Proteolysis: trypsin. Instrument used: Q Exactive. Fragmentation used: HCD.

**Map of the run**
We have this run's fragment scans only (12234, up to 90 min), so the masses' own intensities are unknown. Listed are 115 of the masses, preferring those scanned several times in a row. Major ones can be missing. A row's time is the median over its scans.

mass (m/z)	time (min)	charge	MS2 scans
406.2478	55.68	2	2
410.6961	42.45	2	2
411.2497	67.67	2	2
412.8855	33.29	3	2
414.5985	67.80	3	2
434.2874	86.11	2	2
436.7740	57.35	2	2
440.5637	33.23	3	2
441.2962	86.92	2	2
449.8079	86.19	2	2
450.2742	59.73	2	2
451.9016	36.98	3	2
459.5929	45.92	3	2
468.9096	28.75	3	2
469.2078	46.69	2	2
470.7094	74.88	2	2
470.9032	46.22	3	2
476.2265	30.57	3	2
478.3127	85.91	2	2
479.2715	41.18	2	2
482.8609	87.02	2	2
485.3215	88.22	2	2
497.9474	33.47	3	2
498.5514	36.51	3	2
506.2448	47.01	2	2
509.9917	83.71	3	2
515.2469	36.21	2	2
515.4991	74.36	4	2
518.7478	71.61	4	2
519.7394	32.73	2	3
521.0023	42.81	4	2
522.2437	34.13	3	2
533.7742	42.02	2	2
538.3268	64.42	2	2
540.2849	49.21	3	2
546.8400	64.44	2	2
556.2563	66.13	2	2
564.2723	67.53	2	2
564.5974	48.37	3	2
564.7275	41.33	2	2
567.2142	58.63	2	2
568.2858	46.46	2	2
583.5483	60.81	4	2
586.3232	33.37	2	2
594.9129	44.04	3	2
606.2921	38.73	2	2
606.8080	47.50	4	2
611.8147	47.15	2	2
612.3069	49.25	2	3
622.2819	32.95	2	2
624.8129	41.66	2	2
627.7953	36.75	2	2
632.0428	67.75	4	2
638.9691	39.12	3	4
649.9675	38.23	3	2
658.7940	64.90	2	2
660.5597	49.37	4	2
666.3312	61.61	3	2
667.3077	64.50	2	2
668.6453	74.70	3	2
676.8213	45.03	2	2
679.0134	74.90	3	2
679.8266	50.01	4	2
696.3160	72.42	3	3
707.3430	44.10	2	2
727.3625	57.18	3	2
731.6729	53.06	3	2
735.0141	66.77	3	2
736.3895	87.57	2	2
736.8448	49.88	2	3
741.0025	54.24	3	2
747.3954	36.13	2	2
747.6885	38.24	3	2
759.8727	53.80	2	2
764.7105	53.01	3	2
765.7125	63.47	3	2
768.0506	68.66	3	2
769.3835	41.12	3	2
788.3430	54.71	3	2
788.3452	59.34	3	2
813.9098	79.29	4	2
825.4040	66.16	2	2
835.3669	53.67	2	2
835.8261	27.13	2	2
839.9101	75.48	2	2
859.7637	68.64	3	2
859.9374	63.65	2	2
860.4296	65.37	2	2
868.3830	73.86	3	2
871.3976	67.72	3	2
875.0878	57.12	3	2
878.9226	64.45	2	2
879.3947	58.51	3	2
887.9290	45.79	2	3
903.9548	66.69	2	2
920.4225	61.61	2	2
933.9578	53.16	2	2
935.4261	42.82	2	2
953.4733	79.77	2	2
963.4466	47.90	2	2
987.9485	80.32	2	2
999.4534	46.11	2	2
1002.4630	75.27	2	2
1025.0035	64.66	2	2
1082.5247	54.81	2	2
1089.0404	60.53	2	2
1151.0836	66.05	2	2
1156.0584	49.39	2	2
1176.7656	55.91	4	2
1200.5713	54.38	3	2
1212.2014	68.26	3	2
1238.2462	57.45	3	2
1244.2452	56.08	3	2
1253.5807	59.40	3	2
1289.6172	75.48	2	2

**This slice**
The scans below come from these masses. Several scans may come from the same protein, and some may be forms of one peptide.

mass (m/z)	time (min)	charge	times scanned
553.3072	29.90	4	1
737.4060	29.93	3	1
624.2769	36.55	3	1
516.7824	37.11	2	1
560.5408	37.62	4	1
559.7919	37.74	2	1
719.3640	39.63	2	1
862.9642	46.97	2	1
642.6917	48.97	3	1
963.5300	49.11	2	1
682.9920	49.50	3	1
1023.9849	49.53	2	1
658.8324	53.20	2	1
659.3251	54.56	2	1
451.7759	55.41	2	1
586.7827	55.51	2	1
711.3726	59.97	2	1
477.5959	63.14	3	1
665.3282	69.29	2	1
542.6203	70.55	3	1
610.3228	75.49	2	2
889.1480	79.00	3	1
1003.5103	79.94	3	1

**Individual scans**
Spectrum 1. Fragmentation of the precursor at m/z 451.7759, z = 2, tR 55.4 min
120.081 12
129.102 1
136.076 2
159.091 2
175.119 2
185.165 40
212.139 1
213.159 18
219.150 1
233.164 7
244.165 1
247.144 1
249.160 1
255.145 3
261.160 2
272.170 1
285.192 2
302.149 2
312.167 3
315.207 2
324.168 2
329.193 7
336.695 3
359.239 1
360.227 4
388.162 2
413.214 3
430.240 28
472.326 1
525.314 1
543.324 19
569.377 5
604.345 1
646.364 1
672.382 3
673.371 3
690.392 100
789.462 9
Best hit: LVFLTGPR
How sure: 0.99
Lower-ranked matches: n/a
Peak assignments:
175.119 → y1
272.170 → y2
329.193 → y3
430.240 → y4
543.324 → y5
690.392 → y6
789.462 → y7
213.159 → b2
360.227 → b3
255.145 → y2-NH3
312.167 → y3-NH3
413.214 → y4-NH3
525.314 → y5-H2O
672.382 → y6-H2O
673.371 → y6-NH3
336.695 → y6-H2O++
185.165 → a2
219.150 → int. VF-CO
233.164 → int. FL-CO
247.144 → int. VF
261.160 → int. FL
120.081 → F immonium

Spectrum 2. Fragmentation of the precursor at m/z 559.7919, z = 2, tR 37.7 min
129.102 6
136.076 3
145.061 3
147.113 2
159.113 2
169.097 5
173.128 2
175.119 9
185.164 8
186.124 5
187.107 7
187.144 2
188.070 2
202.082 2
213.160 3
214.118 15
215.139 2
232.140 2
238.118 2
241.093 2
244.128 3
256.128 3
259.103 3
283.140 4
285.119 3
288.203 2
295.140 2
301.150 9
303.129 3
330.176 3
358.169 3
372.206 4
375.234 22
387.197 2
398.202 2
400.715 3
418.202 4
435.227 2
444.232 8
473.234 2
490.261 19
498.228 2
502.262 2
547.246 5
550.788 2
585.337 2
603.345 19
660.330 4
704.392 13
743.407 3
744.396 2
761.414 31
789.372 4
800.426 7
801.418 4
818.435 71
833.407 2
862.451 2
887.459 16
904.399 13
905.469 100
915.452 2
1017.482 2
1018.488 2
Best hit: GGVSGGTIDSLR
How sure: 0.99
Lower-ranked matches: n/a
Peak assignments:
175.119 → y1
288.203 → y2
375.234 → y3
490.261 → y4
603.345 → y5
704.392 → y6
761.414 → y7
818.435 → y8
905.469 → y9
214.118 → b3
301.150 → b4
358.169 → b5
473.234 → y4-NH3
585.337 → y5-H2O
743.407 → y7-H2O
372.206 → y7-H2O++
800.426 → y8-H2O
400.715 → y8-H2O++
887.459 → y9-H2O
444.232 → y9-H2O++
283.140 → b4-H2O
498.228 → b7-H2O
186.124 → a3
330.176 → a5
550.788 → prec-H2O++
145.061 → int. SG
159.113 → int. VS-CO
169.097 → int. VS-H2O
187.107 → int. VS
187.144 → int. TI-CO
202.082 → int. SGG
215.139 → int. TI
244.128 → int. GVS
303.129 → int. SGGT

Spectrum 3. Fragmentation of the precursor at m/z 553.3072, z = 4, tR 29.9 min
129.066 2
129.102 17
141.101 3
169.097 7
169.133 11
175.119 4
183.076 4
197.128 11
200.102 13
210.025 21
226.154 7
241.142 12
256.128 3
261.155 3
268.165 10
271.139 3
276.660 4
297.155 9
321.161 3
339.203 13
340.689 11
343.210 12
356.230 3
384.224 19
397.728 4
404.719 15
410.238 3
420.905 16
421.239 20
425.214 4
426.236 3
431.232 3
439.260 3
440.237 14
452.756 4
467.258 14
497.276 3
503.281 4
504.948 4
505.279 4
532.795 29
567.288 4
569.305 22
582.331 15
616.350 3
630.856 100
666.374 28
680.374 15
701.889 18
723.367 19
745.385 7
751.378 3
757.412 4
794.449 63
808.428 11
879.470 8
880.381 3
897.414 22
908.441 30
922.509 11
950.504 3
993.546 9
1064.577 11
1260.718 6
Best hit: KSPAPAQQAAPVAAQPKPEPAR
How sure: 0.99
Lower-ranked matches: n/a
Peak assignments:
175.119 → y1
343.210 → y3
569.305 → y5
794.449 → y7
397.728 → y7++
922.509 → y8
993.546 → y9
497.276 → y9++
1064.577 → y10
532.795 → y10++
582.331 → y11++
630.856 → y12++
420.905 → y12+++
666.374 → y13++
701.889 → y14++
384.224 → b4
241.142 → b5++
276.660 → b6++
680.374 → b7
340.689 → b7++
808.428 → b8
404.719 → b8++
879.470 → b9
440.237 → b9++
950.504 → b10
757.412 → b16++
452.756 → y8-H2O++
431.232 → b9-H2O++
356.230 → a4
141.101 → int. PA-CO
169.097 → int. PA
169.133 → int. PV-CO
197.128 → int. PV
200.102 → int. AQ
226.154 → int. PK
256.128 → int. SPA
268.165 → int. APV
271.139 → int. QAA
297.155 → int. PAQ
339.203 → int. AAPV
425.214 → int. PAQQ
467.258 → int. PVAAQ
567.288 → int. PAQQAA
421.239 → y12+++ isotope

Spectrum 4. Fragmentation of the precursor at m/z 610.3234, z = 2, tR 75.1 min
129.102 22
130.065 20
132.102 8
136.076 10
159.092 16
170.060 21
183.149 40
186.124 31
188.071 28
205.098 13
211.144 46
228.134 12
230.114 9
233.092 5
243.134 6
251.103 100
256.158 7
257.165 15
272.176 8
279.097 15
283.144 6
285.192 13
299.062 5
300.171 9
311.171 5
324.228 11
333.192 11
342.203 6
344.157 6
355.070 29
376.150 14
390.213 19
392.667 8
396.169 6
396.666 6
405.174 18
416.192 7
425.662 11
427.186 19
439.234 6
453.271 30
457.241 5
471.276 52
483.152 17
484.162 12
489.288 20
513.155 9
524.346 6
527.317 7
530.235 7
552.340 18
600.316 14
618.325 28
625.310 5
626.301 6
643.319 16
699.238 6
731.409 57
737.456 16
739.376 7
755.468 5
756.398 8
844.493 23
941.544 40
Best hit: DYPLIEVGKW
How sure: 0.99
Lower-ranked matches: n/a
Peak assignments:
205.098 → y1
333.192 → y2
390.213 → y3
618.325 → y5
731.409 → y6
844.493 → y7
941.544 → y8
471.276 → y8++
279.097 → b2
376.150 → b3
600.316 → y5-H2O
251.103 → a2
183.149 → int. PL-CO
186.124 → int. GK
211.144 → int. PL
243.134 → int. IE
285.192 → int. VGK
324.228 → int. PLI
342.203 → int. IEV
453.271 → int. PLIE
552.340 → int. PLIEV
136.076 → Y immonium
159.092 → W immonium

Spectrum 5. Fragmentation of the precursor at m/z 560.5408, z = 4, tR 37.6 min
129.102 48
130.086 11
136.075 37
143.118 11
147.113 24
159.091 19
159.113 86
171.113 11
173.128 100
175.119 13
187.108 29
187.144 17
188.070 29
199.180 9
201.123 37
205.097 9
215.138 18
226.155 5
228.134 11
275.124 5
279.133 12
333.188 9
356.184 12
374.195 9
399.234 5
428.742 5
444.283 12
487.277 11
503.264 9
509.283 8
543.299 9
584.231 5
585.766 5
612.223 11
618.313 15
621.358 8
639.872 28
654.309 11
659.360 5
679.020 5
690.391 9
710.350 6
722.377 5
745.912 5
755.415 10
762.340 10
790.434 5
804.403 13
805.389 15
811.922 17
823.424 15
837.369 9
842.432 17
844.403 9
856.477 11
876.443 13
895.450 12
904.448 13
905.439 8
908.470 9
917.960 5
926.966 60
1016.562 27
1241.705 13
Best hit: SVTVTEDEHPKPGTTVETLAK
How sure: 0.90
Lower-ranked matches: n/a
Peak assignments:
147.113 → y1
1016.562 → y10
1241.705 → y12
621.358 → y12++
811.922 → y15++
876.443 → y16++
926.966 → y17++
618.313 → y17+++
187.108 → b2
129.102 → y1-H2O
130.086 → y1-NH3
201.123 → y2-NH3
917.960 → y17-H2O++
159.113 → a2

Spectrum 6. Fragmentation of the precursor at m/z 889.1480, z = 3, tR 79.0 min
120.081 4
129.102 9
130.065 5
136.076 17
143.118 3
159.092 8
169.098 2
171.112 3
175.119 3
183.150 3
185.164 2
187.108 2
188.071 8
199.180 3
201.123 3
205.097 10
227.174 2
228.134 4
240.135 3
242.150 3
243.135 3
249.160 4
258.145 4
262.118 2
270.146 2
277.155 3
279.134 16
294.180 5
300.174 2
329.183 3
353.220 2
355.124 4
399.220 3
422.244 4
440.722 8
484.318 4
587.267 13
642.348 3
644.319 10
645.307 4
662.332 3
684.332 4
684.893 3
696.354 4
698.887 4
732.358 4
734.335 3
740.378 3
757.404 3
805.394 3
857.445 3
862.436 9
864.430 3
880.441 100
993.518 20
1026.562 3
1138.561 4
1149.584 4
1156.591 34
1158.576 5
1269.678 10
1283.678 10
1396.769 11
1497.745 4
Best hit: IKEIIEQDVASGLIYLPSSSLDFK
How sure: 0.90
Lower-ranked matches: n/a
Peak assignments:
294.180 → y2
696.354 → y6
880.441 → y8
440.722 → y8++
993.518 → y9
1156.591 → y10
1269.678 → y11
484.318 → b4
1283.678 → b12
642.348 → b12++
1396.769 → b13
698.887 → b13++
129.102 → y1-H2O
277.155 → y2-NH3
862.436 → y8-H2O
1138.561 → y10-H2O
353.220 → b3-H2O
143.118 → int. VA-CO
171.112 → int. VA
199.180 → int. II-CO
201.123 → int. SL
227.174 → int. II
240.135 → int. KE-H2O
243.135 → int. EI
258.145 → int. KE
329.183 → int. ASGL
587.267 → int. PSSSLD
120.081 → F immonium
136.076 → Y immonium

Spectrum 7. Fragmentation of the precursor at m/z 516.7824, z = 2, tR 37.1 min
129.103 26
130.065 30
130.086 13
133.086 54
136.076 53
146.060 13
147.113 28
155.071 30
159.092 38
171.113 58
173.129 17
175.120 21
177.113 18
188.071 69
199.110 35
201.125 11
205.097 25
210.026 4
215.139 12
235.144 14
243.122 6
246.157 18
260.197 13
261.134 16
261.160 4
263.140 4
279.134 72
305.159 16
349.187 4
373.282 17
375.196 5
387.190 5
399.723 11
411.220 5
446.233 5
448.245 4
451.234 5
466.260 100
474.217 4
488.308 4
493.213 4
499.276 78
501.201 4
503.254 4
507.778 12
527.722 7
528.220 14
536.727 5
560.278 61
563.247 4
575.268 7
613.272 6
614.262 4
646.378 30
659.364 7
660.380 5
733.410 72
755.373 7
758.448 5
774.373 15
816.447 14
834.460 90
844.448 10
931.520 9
Best hit: TPTSSADLLK
How sure: 0.99
Lower-ranked matches: n/a
Peak assignments:
147.113 → y1
260.197 → y2
373.282 → y3
488.308 → y4
646.378 → y6
733.410 → y7
834.460 → y8
931.520 → y9
466.260 → y9++
199.110 → b2
387.190 → b4
474.217 → b5
129.103 → y1-H2O
130.086 → y1-NH3
816.447 → y8-H2O
171.113 → a2
507.778 → prec-H2O++

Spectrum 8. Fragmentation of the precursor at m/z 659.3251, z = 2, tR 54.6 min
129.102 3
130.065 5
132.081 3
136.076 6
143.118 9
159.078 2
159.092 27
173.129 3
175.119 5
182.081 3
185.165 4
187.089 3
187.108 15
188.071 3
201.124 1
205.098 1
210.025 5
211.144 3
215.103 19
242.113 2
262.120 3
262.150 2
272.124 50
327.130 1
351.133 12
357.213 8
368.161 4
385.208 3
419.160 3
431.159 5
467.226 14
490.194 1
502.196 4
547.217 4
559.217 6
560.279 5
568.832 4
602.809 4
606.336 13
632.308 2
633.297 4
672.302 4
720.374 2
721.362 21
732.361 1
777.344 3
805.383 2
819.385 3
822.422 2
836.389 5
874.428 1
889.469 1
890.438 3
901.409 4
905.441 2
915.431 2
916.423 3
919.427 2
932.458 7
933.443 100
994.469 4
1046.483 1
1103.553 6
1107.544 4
Best hit: DVGIPDN(deam)FGQVR
How sure: 0.99
Lower-ranked matches: n/a
Peak assignments:
175.119 → y1
606.336 → y5
721.362 → y6
836.389 → y7
933.443 → y8
467.226 → y8++
1103.553 → y10
215.103 → b2
272.124 → b3
385.208 → b4
915.431 → y8-H2O
187.108 → a2
357.213 → a4
205.098 → int. FG
211.144 → int. IP

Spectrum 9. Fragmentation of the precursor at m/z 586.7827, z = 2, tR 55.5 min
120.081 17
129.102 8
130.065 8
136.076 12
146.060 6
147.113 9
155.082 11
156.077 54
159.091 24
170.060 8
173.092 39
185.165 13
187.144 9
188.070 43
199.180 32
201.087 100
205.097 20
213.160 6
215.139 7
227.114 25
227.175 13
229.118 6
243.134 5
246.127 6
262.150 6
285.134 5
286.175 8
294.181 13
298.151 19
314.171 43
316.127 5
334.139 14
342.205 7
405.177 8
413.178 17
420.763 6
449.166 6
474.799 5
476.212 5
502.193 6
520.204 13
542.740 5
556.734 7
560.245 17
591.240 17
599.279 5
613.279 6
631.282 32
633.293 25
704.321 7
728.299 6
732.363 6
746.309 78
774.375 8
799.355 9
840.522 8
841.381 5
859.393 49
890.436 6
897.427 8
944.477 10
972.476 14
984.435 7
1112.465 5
Best hit: AEIIDAFDAAH
How sure: 0.98
Lower-ranked matches: n/a
Peak assignments:
156.077 → y1
227.114 → y2
298.151 → y3
413.178 → y4
560.245 → y5
631.282 → y6
746.309 → y7
859.393 → y8
972.476 → y9
201.087 → b2
314.171 → b3
728.299 → y7-H2O
841.381 → y8-H2O
173.092 → a2
286.175 → a3
199.180 → int. II-CO
215.139 → int. EI-CO
227.175 → int. II
229.118 → int. ID
243.134 → int. EI
334.139 → int. DAF
342.205 → int. IID
405.177 → int. AFDA
449.166 → int. DAFD
120.081 → F immonium

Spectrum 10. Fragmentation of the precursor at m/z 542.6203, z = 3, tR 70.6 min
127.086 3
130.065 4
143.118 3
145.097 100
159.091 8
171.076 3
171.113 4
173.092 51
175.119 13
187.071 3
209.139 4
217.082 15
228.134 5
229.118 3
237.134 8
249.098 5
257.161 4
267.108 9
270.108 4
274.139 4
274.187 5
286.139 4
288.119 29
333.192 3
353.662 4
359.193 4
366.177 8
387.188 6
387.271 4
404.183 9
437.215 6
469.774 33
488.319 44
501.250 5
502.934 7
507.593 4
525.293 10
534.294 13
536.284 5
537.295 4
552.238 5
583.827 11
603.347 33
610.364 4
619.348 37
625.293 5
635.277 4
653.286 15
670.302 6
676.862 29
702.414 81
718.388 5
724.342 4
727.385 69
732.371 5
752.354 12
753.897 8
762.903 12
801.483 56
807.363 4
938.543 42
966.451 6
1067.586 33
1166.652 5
Best hit: TATDAVEHVVDTIVR
How sure: 0.99
Lower-ranked matches: n/a
Peak assignments:
175.119 → y1
274.187 → y2
387.271 → y3
488.319 → y4
603.347 → y5
702.414 → y6
801.483 → y7
938.543 → y8
469.774 → y8++
1067.586 → y9
534.294 → y9++
1166.652 → y10
583.827 → y10++
619.348 → y11++
676.862 → y12++
727.385 → y13++
762.903 → y14++
173.092 → b2
274.139 → b3
257.161 → y2-NH3
525.293 → y9-H2O++
753.897 → y14-H2O++
670.302 → b7-H2O
807.363 → b8-H2O
404.183 → b8-H2O++
145.097 → a2
143.118 → int. AV-CO
171.113 → int. AV
187.071 → int. DA
209.139 → int. HV-CO
217.082 → int. TD
229.118 → int. VE
237.134 → int. HV
249.098 → int. EH-H2O
267.108 → int. EH
270.108 → int. ATD-H2O
286.139 → int. DAV
288.119 → int. ATD
366.177 → int. VEH
387.188 → int. TDAV
437.215 → int. AVEH

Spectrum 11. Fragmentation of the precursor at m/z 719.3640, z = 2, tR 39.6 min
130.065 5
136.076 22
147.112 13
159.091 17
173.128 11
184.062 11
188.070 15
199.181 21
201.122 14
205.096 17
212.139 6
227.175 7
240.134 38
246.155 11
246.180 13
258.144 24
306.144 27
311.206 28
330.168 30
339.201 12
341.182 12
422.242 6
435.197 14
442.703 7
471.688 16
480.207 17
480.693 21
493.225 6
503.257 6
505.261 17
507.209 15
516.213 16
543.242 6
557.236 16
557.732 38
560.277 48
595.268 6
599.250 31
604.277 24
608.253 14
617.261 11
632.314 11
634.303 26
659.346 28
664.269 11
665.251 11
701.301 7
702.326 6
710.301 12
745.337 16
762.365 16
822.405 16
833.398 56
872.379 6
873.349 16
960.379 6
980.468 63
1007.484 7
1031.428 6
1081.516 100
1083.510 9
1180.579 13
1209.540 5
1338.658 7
Best hit: VGTVTFAQEGSDVK
How sure: 0.99
Lower-ranked matches: n/a
Peak assignments:
147.112 → y1
246.180 → y2
505.261 → y5
634.303 → y6
762.365 → y7
833.398 → y8
980.468 → y9
1081.516 → y10
1180.579 → y11
1338.658 → y13
258.144 → b3
745.337 → y7-NH3
632.314 → y12-H2O++
240.134 → b3-H2O
339.201 → b4-H2O

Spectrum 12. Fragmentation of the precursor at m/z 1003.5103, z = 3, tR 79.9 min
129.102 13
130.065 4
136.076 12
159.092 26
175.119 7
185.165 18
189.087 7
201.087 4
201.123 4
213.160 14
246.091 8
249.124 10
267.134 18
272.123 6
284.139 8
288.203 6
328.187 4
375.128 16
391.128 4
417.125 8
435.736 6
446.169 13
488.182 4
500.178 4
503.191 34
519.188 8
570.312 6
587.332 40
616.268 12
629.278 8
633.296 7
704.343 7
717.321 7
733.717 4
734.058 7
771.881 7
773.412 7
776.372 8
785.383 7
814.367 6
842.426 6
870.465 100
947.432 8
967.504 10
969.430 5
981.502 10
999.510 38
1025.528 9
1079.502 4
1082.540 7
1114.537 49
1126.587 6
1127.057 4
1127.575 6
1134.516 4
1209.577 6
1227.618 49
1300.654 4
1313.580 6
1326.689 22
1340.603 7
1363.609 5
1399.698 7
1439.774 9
Best hit: IVDDDAKPLGPGGNGYLVLDEPWPAMLR
How sure: 0.99
Lower-ranked matches: n/a
Peak assignments:
175.119 → y1
288.203 → y2
587.332 → y5
773.412 → y6
870.465 → y7
435.736 → y7++
999.510 → y8
1114.537 → y9
1227.618 → y10
1326.689 → y11
1439.774 → y12
1126.587 → y21++
213.160 → b2
328.187 → b3
629.278 → b6
967.504 → b9
785.383 → b16++
570.312 → y5-NH3
981.502 → y8-H2O
776.372 → b16-H2O++
185.165 → a2
284.139 → int. PW
417.125 → int. DDDA
136.076 → Y immonium
159.092 → W immonium

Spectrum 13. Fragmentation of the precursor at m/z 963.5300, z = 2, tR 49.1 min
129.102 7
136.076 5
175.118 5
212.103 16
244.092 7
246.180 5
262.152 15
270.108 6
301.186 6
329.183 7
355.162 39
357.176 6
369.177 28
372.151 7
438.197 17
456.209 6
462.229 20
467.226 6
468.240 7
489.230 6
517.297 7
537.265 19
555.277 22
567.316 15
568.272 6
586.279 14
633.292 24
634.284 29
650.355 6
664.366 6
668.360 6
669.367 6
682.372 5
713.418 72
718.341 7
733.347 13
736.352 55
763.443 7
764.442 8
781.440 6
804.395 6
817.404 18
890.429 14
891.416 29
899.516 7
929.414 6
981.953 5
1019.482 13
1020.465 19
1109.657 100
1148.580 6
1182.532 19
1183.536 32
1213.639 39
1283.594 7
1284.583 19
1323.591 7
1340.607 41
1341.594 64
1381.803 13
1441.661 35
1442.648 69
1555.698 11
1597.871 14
Best hit: GTAVTDSGKPISVPVGDVVK
How sure: 0.90
Lower-ranked matches: n/a
Peak assignments:
246.180 → y2
517.297 → y5
713.418 → y7
899.516 → y9
1109.657 → y11
1381.803 → y14
1597.871 → y16
329.183 → b4
817.404 → b9
1213.639 → b13
129.102 → y1-H2O
212.103 → b3-H2O
301.186 → a4
369.177 → int. PVGD
567.316 → int. PVGDVV

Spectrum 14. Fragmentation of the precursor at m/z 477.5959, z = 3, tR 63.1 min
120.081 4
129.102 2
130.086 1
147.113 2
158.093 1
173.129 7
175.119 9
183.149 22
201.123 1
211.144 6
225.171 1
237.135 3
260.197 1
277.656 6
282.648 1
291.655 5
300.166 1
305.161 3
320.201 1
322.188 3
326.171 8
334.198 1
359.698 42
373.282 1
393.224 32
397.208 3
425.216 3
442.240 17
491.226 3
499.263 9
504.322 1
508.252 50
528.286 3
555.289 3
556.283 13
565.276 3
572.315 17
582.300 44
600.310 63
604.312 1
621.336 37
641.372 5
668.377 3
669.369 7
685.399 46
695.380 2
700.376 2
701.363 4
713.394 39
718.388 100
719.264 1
Best hit: RLGDGTLPLDAFR
How sure: 0.99
Lower-ranked matches: n/a
Peak assignments:
175.119 → y1
322.188 → y2
393.224 → y3
508.252 → y4
621.336 → y5
718.388 → y6
359.698 → y6++
442.240 → b4
499.263 → b5
600.310 → b6
713.394 → b7
158.093 → y1-NH3
305.161 → y2-NH3
491.226 → y4-NH3
604.312 → y5-NH3
700.376 → y6-H2O
701.363 → y6-NH3
425.216 → b4-NH3
582.300 → b6-H2O
291.655 → b6-H2O++
695.380 → b7-H2O
572.315 → a6
685.399 → a7
183.149 → int. LP-CO
211.144 → int. LP
326.171 → int. PLD
397.208 → int. PLDA
120.081 → F immonium

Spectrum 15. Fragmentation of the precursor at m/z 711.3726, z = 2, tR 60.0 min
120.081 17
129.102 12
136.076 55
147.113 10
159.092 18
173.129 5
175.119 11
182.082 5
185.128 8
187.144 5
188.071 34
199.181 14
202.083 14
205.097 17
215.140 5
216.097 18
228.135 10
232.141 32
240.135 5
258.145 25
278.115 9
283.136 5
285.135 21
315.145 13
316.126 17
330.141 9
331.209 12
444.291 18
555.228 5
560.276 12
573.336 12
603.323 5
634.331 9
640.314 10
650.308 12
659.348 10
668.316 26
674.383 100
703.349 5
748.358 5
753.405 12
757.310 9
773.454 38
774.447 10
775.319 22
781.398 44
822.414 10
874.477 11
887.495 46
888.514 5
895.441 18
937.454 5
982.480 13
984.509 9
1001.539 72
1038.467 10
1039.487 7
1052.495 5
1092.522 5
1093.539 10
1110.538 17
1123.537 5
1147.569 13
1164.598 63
Best hit: SGIYNNVTELVGR
How sure: 0.99
Lower-ranked matches: n/a
Peak assignments:
175.119 → y1
232.141 → y2
331.209 → y3
444.291 → y4
573.336 → y5
674.383 → y6
773.454 → y7
887.495 → y8
1001.539 → y9
1164.598 → y10
258.145 → b3
748.358 → b7
984.509 → y9-NH3
1147.569 → y10-NH3
659.348 → y12-NH3++
240.135 → b3-H2O
278.115 → int. YN
136.076 → Y immonium

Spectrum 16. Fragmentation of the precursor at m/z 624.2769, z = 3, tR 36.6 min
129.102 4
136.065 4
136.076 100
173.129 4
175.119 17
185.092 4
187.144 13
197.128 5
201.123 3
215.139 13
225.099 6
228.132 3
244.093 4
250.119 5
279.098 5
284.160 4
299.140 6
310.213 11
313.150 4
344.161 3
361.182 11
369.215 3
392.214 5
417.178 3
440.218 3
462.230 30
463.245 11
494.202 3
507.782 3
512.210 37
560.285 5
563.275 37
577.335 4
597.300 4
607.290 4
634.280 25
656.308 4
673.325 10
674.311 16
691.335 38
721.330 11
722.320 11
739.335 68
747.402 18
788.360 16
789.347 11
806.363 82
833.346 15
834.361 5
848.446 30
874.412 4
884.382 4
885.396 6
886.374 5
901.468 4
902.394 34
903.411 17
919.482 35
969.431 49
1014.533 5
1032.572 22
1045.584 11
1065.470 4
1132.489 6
Best hit: HSGTELNYYDQTTGER
How sure: 0.99
Lower-ranked matches: n/a
Peak assignments:
175.119 → y1
361.182 → y3
462.230 → y4
563.275 → y5
691.335 → y6
806.363 → y7
969.431 → y8
1132.489 → y9
225.099 → b2
512.210 → b5
313.150 → b6++
739.335 → b7
902.394 → b8
1065.470 → b9
673.325 → y6-H2O
674.311 → y6-NH3
494.202 → b5-H2O
721.330 → b7-H2O
884.382 → b8-H2O
228.132 → int. LN
244.093 → int. DQ
279.098 → int. YD
136.076 → Y immonium

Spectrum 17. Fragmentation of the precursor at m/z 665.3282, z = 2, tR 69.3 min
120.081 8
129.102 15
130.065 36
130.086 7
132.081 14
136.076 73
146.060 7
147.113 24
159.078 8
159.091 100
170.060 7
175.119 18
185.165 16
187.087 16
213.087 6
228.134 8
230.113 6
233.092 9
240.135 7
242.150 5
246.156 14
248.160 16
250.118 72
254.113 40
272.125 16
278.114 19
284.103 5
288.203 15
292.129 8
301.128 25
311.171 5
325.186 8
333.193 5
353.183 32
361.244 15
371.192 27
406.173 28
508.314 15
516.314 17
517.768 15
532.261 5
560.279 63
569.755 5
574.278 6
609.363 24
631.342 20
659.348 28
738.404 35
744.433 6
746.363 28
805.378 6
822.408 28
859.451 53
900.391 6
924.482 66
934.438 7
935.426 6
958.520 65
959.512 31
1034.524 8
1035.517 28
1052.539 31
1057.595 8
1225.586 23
Best hit: NYQWETFLTK
How sure: 0.99
Lower-ranked matches: n/a
Peak assignments:
147.113 → y1
248.160 → y2
361.244 → y3
508.314 → y4
609.363 → y5
738.404 → y6
924.482 → y7
1052.539 → y8
278.114 → b2
406.173 → b3
129.102 → y1-H2O
130.086 → y1-NH3
1034.524 → y8-H2O
1035.517 → y8-NH3
517.768 → y8-H2O++
250.118 → a2
292.129 → int. YQ
120.081 → F immonium
136.076 → Y immonium
159.091 → W immonium

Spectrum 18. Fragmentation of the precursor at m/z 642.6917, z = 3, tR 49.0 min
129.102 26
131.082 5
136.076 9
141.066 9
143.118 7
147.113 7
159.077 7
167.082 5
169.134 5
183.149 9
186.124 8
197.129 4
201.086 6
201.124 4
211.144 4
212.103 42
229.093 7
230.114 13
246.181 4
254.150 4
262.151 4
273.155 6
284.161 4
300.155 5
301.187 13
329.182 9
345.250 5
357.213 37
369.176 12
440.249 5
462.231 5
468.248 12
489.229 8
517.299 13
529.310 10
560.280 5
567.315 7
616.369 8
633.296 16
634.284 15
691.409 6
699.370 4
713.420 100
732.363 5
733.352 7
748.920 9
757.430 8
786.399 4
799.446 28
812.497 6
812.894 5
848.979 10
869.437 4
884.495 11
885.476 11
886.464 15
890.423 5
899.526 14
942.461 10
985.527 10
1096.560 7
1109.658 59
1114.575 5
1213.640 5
The same neutral mass as scan 13, in a different charge state and at about the same time. Recurring here: scan 13's b4, b13, y2, y5, y7, y9 and y11.
Best hit: GTAVTDSGKPISVPVGDVVK
How sure: 0.99
Lower-ranked matches: n/a
Peak assignments:
147.113 → y1
246.181 → y2
345.250 → y3
517.299 → y5
616.369 → y6
713.420 → y7
357.213 → y7++
899.526 → y9
1109.658 → y11
691.409 → y14++
748.920 → y15++
799.446 → y16++
848.979 → y17++
884.495 → y18++
159.077 → b2
230.114 → b3
329.182 → b4
1114.575 → b12
1213.640 → b13
129.102 → y1-H2O
141.066 → b2-H2O
212.103 → b3-H2O
1096.560 → b12-H2O
131.082 → a2
301.187 → a4
169.134 → int. VP-CO
183.149 → int. PI-CO
186.124 → int. GK
197.129 → int. VP
201.124 → int. VT
211.144 → int. PI
254.150 → int. PVG
273.155 → int. SGK
284.161 → int. SVP
369.176 → int. PVGD
468.248 → int. PVGDV
567.315 → int. PVGDVV

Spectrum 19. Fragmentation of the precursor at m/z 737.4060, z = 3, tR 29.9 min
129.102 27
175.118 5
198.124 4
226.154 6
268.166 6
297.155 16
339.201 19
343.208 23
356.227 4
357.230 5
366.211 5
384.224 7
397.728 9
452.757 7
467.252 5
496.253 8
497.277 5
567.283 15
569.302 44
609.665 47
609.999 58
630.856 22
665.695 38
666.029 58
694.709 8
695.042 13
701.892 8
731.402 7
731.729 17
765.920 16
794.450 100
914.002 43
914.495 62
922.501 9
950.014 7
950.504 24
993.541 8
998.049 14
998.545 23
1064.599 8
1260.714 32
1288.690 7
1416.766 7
Same neutral mass as scan 3, at another charge and at about the same time. Recurring here: that scan's y5, y7, y7++, y8, y9, y9++, y12++ and y14++.
Best hit: KSPAPAQQAAPVAAQPKPEPAR
How sure: 0.99
Lower-ranked matches: n/a
Peak assignments:
175.118 → y1
343.208 → y3
569.302 → y5
794.450 → y7
397.728 → y7++
922.501 → y8
993.541 → y9
497.277 → y9++
1260.714 → y12
630.856 → y12++
701.892 → y14++
765.920 → y15++
914.002 → y18++
998.049 → y20++
665.695 → y20+++
694.709 → y21+++
384.224 → b4
950.504 → b10
1288.690 → b14
1416.766 → b15
452.757 → y8-H2O++
198.124 → b2-H2O
366.211 → b4-H2O
356.227 → a4
731.402 → prec-H2O+++
731.729 → prec-NH3+++
226.154 → int. PK
268.166 → int. APV
297.155 → int. PAQ
339.201 → int. AAPV
496.253 → int. PAQQA
666.029 → y20+++ isotope
695.042 → y21+++ isotope
998.545 → y20++ isotope

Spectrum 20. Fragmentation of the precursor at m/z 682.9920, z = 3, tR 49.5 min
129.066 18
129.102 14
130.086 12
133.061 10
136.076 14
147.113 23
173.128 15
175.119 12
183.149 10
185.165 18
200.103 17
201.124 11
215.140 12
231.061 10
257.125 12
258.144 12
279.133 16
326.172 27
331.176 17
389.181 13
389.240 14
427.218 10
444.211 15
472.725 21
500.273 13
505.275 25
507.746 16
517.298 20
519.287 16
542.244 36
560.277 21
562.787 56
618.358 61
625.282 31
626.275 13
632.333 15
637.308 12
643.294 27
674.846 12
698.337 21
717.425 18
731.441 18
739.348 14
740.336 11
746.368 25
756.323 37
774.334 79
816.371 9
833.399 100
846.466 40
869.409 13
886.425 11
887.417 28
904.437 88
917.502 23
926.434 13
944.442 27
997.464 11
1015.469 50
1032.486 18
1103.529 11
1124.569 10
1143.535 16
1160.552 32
Best hit: PLDTDTMIGAQASNDQLEK
How sure: 0.99
Lower-ranked matches: n/a
Peak assignments:
147.113 → y1
389.240 → y3
517.298 → y4
746.368 → y6
833.399 → y7
904.437 → y8
1032.486 → y9
1103.529 → y10
1160.552 → y11
326.172 → b3
427.218 → b4
542.244 → b5
643.294 → b6
774.334 → b7
887.417 → b8
944.442 → b9
1015.469 → b10
1143.535 → b11
129.102 → y1-H2O
130.086 → y1-NH3
258.144 → y2-H2O
500.273 → y4-NH3
816.371 → y7-NH3
886.425 → y8-H2O
444.211 → y8-NH3++
507.746 → y9-H2O++
625.282 → b6-H2O
756.323 → b7-H2O
869.409 → b8-H2O
926.434 → b9-H2O
997.464 → b10-H2O
183.149 → a2
129.066 → int. GA
200.103 → int. AQ
257.125 → int. GAQ

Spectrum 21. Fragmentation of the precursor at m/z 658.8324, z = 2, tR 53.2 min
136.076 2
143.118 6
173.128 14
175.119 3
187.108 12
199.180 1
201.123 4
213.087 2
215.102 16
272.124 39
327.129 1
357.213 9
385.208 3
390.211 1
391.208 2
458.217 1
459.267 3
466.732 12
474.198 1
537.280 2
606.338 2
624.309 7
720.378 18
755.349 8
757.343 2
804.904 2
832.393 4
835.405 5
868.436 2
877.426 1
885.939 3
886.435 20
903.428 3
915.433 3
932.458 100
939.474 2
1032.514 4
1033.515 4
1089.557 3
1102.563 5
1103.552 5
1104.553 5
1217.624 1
Relative to scan 8, the neutral mass is about 0.99 Da lighter. Shared peaks include scan 8's b2, b3, b4, y1 and y5. Moved by the same mass, divided by the ion's charge: that scan's y6 to 720.378, y7 to 835.405, y8 to 932.458, y8++ to 466.732, y10 to 1102.563.
Best hit: DVGIPDNFGQVR
How sure: 0.99
Lower-ranked matches: n/a
Peak assignments:
175.119 → y1
459.267 → y4
606.338 → y5
720.378 → y6
835.405 → y7
932.458 → y8
466.732 → y8++
1102.563 → y10
215.102 → b2
272.124 → b3
385.208 → b4
458.217 → y8-NH3++
187.108 → a2
357.213 → a4
213.087 → int. PD
327.129 → int. PDN
474.198 → int. PDNF
Likely interfering peptide: TVYARPGTADAIMSFQSR/3 at m/z 657.66, with b2 201.123, y3 390.211, y4 537.280, y5 624.309, y6 755.349, y7 868.436, y8 939.474, b10 1032.514, b11 1103.552

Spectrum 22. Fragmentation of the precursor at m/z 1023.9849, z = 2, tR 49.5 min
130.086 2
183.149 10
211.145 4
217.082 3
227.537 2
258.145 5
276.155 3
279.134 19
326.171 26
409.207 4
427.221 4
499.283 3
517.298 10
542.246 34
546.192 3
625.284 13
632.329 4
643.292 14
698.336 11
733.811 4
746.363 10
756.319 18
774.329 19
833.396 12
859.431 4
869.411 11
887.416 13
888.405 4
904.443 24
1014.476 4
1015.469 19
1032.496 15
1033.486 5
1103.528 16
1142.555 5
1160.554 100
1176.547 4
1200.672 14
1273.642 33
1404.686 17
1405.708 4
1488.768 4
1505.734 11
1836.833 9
Same neutral mass as scan 20, in a different charge state and at about the same time. Shared peaks include scan 20's b10, y4, y6, y7, y8, y9, y10 and y11.
Best hit: PLDTDTMIGAQASNDQLEK
How sure: 0.99
Lower-ranked matches: n/a
Peak assignments:
276.155 → y2
517.298 → y4
632.329 → y5
746.363 → y6
833.396 → y7
904.443 → y8
1032.496 → y9
1103.528 → y10
1160.554 → y11
1273.642 → y12
1404.686 → y13
1505.734 → y14
1836.833 → y17
211.145 → b2
326.171 → b3
427.221 → b4
542.246 → b5
643.292 → b6
774.329 → b7
887.416 → b8
1015.469 → b10
130.086 → y1-NH3
258.145 → y2-H2O
499.283 → y4-H2O
1014.476 → y9-H2O
1142.555 → y11-H2O
409.207 → b4-H2O
625.284 → b6-H2O
756.319 → b7-H2O
869.411 → b8-H2O
183.149 → a2
217.082 → int. DT

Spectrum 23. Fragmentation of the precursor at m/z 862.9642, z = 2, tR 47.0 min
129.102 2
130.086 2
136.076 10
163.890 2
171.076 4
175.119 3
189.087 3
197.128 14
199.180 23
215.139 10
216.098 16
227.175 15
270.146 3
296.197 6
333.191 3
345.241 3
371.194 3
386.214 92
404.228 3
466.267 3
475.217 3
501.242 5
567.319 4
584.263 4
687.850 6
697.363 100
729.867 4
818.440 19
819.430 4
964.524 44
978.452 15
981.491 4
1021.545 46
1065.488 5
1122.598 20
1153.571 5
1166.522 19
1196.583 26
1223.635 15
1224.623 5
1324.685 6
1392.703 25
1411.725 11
Best hit: ITVSTTTGPGIPVDPNR
How sure: 0.99
Lower-ranked matches: n/a
Peak assignments:
175.119 → y1
386.214 → y3
501.242 → y4
697.363 → y6
964.524 → y9
1021.545 → y10
1122.598 → y11
1223.635 → y12
1324.685 → y13
1411.725 → y14
215.139 → b2
197.128 → b2-H2O
296.197 → b3-H2O
171.076 → int. ST-H2O
189.087 → int. ST

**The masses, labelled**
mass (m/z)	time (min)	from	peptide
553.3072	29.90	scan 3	KSPAPAQQAAPVAAQPKPEPAR
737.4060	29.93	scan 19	KSPAPAQQAAPVAAQPKPEPAR
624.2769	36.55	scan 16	HSGTELNYYDQTTGER
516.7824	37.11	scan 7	TPTSSADLLK
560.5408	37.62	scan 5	SVTVTEDEHPKPGTTVETLAK
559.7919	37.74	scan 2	GGVSGGTIDSLR
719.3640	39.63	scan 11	VGTVTFAQEGSDVK
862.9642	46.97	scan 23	ITVSTTTGPGIPVDPNR
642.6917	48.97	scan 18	GTAVTDSGKPISVPVGDVVK
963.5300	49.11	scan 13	GTAVTDSGKPISVPVGDVVK
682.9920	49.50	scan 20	PLDTDTMIGAQASNDQLEK
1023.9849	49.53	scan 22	PLDTDTMIGAQASNDQLEK
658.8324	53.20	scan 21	DVGIPDNFGQVR
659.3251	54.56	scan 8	DVGIPDN(deam)FGQVR
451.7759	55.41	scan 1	LVFLTGPR
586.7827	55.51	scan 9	AEIIDAFDAAH
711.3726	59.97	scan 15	SGIYNNVTELVGR
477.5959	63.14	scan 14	RLGDGTLPLDAFR
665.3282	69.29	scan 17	NYQWETFLTK
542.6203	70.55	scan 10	TATDAVEHVVDTIVR
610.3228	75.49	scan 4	DYPLIEVGKW
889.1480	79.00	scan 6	IKEIIEQDVASGLIYLPSSSLDFK
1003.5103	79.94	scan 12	IVDDDAKPLGPGGNGYLVLDEPWPAMLR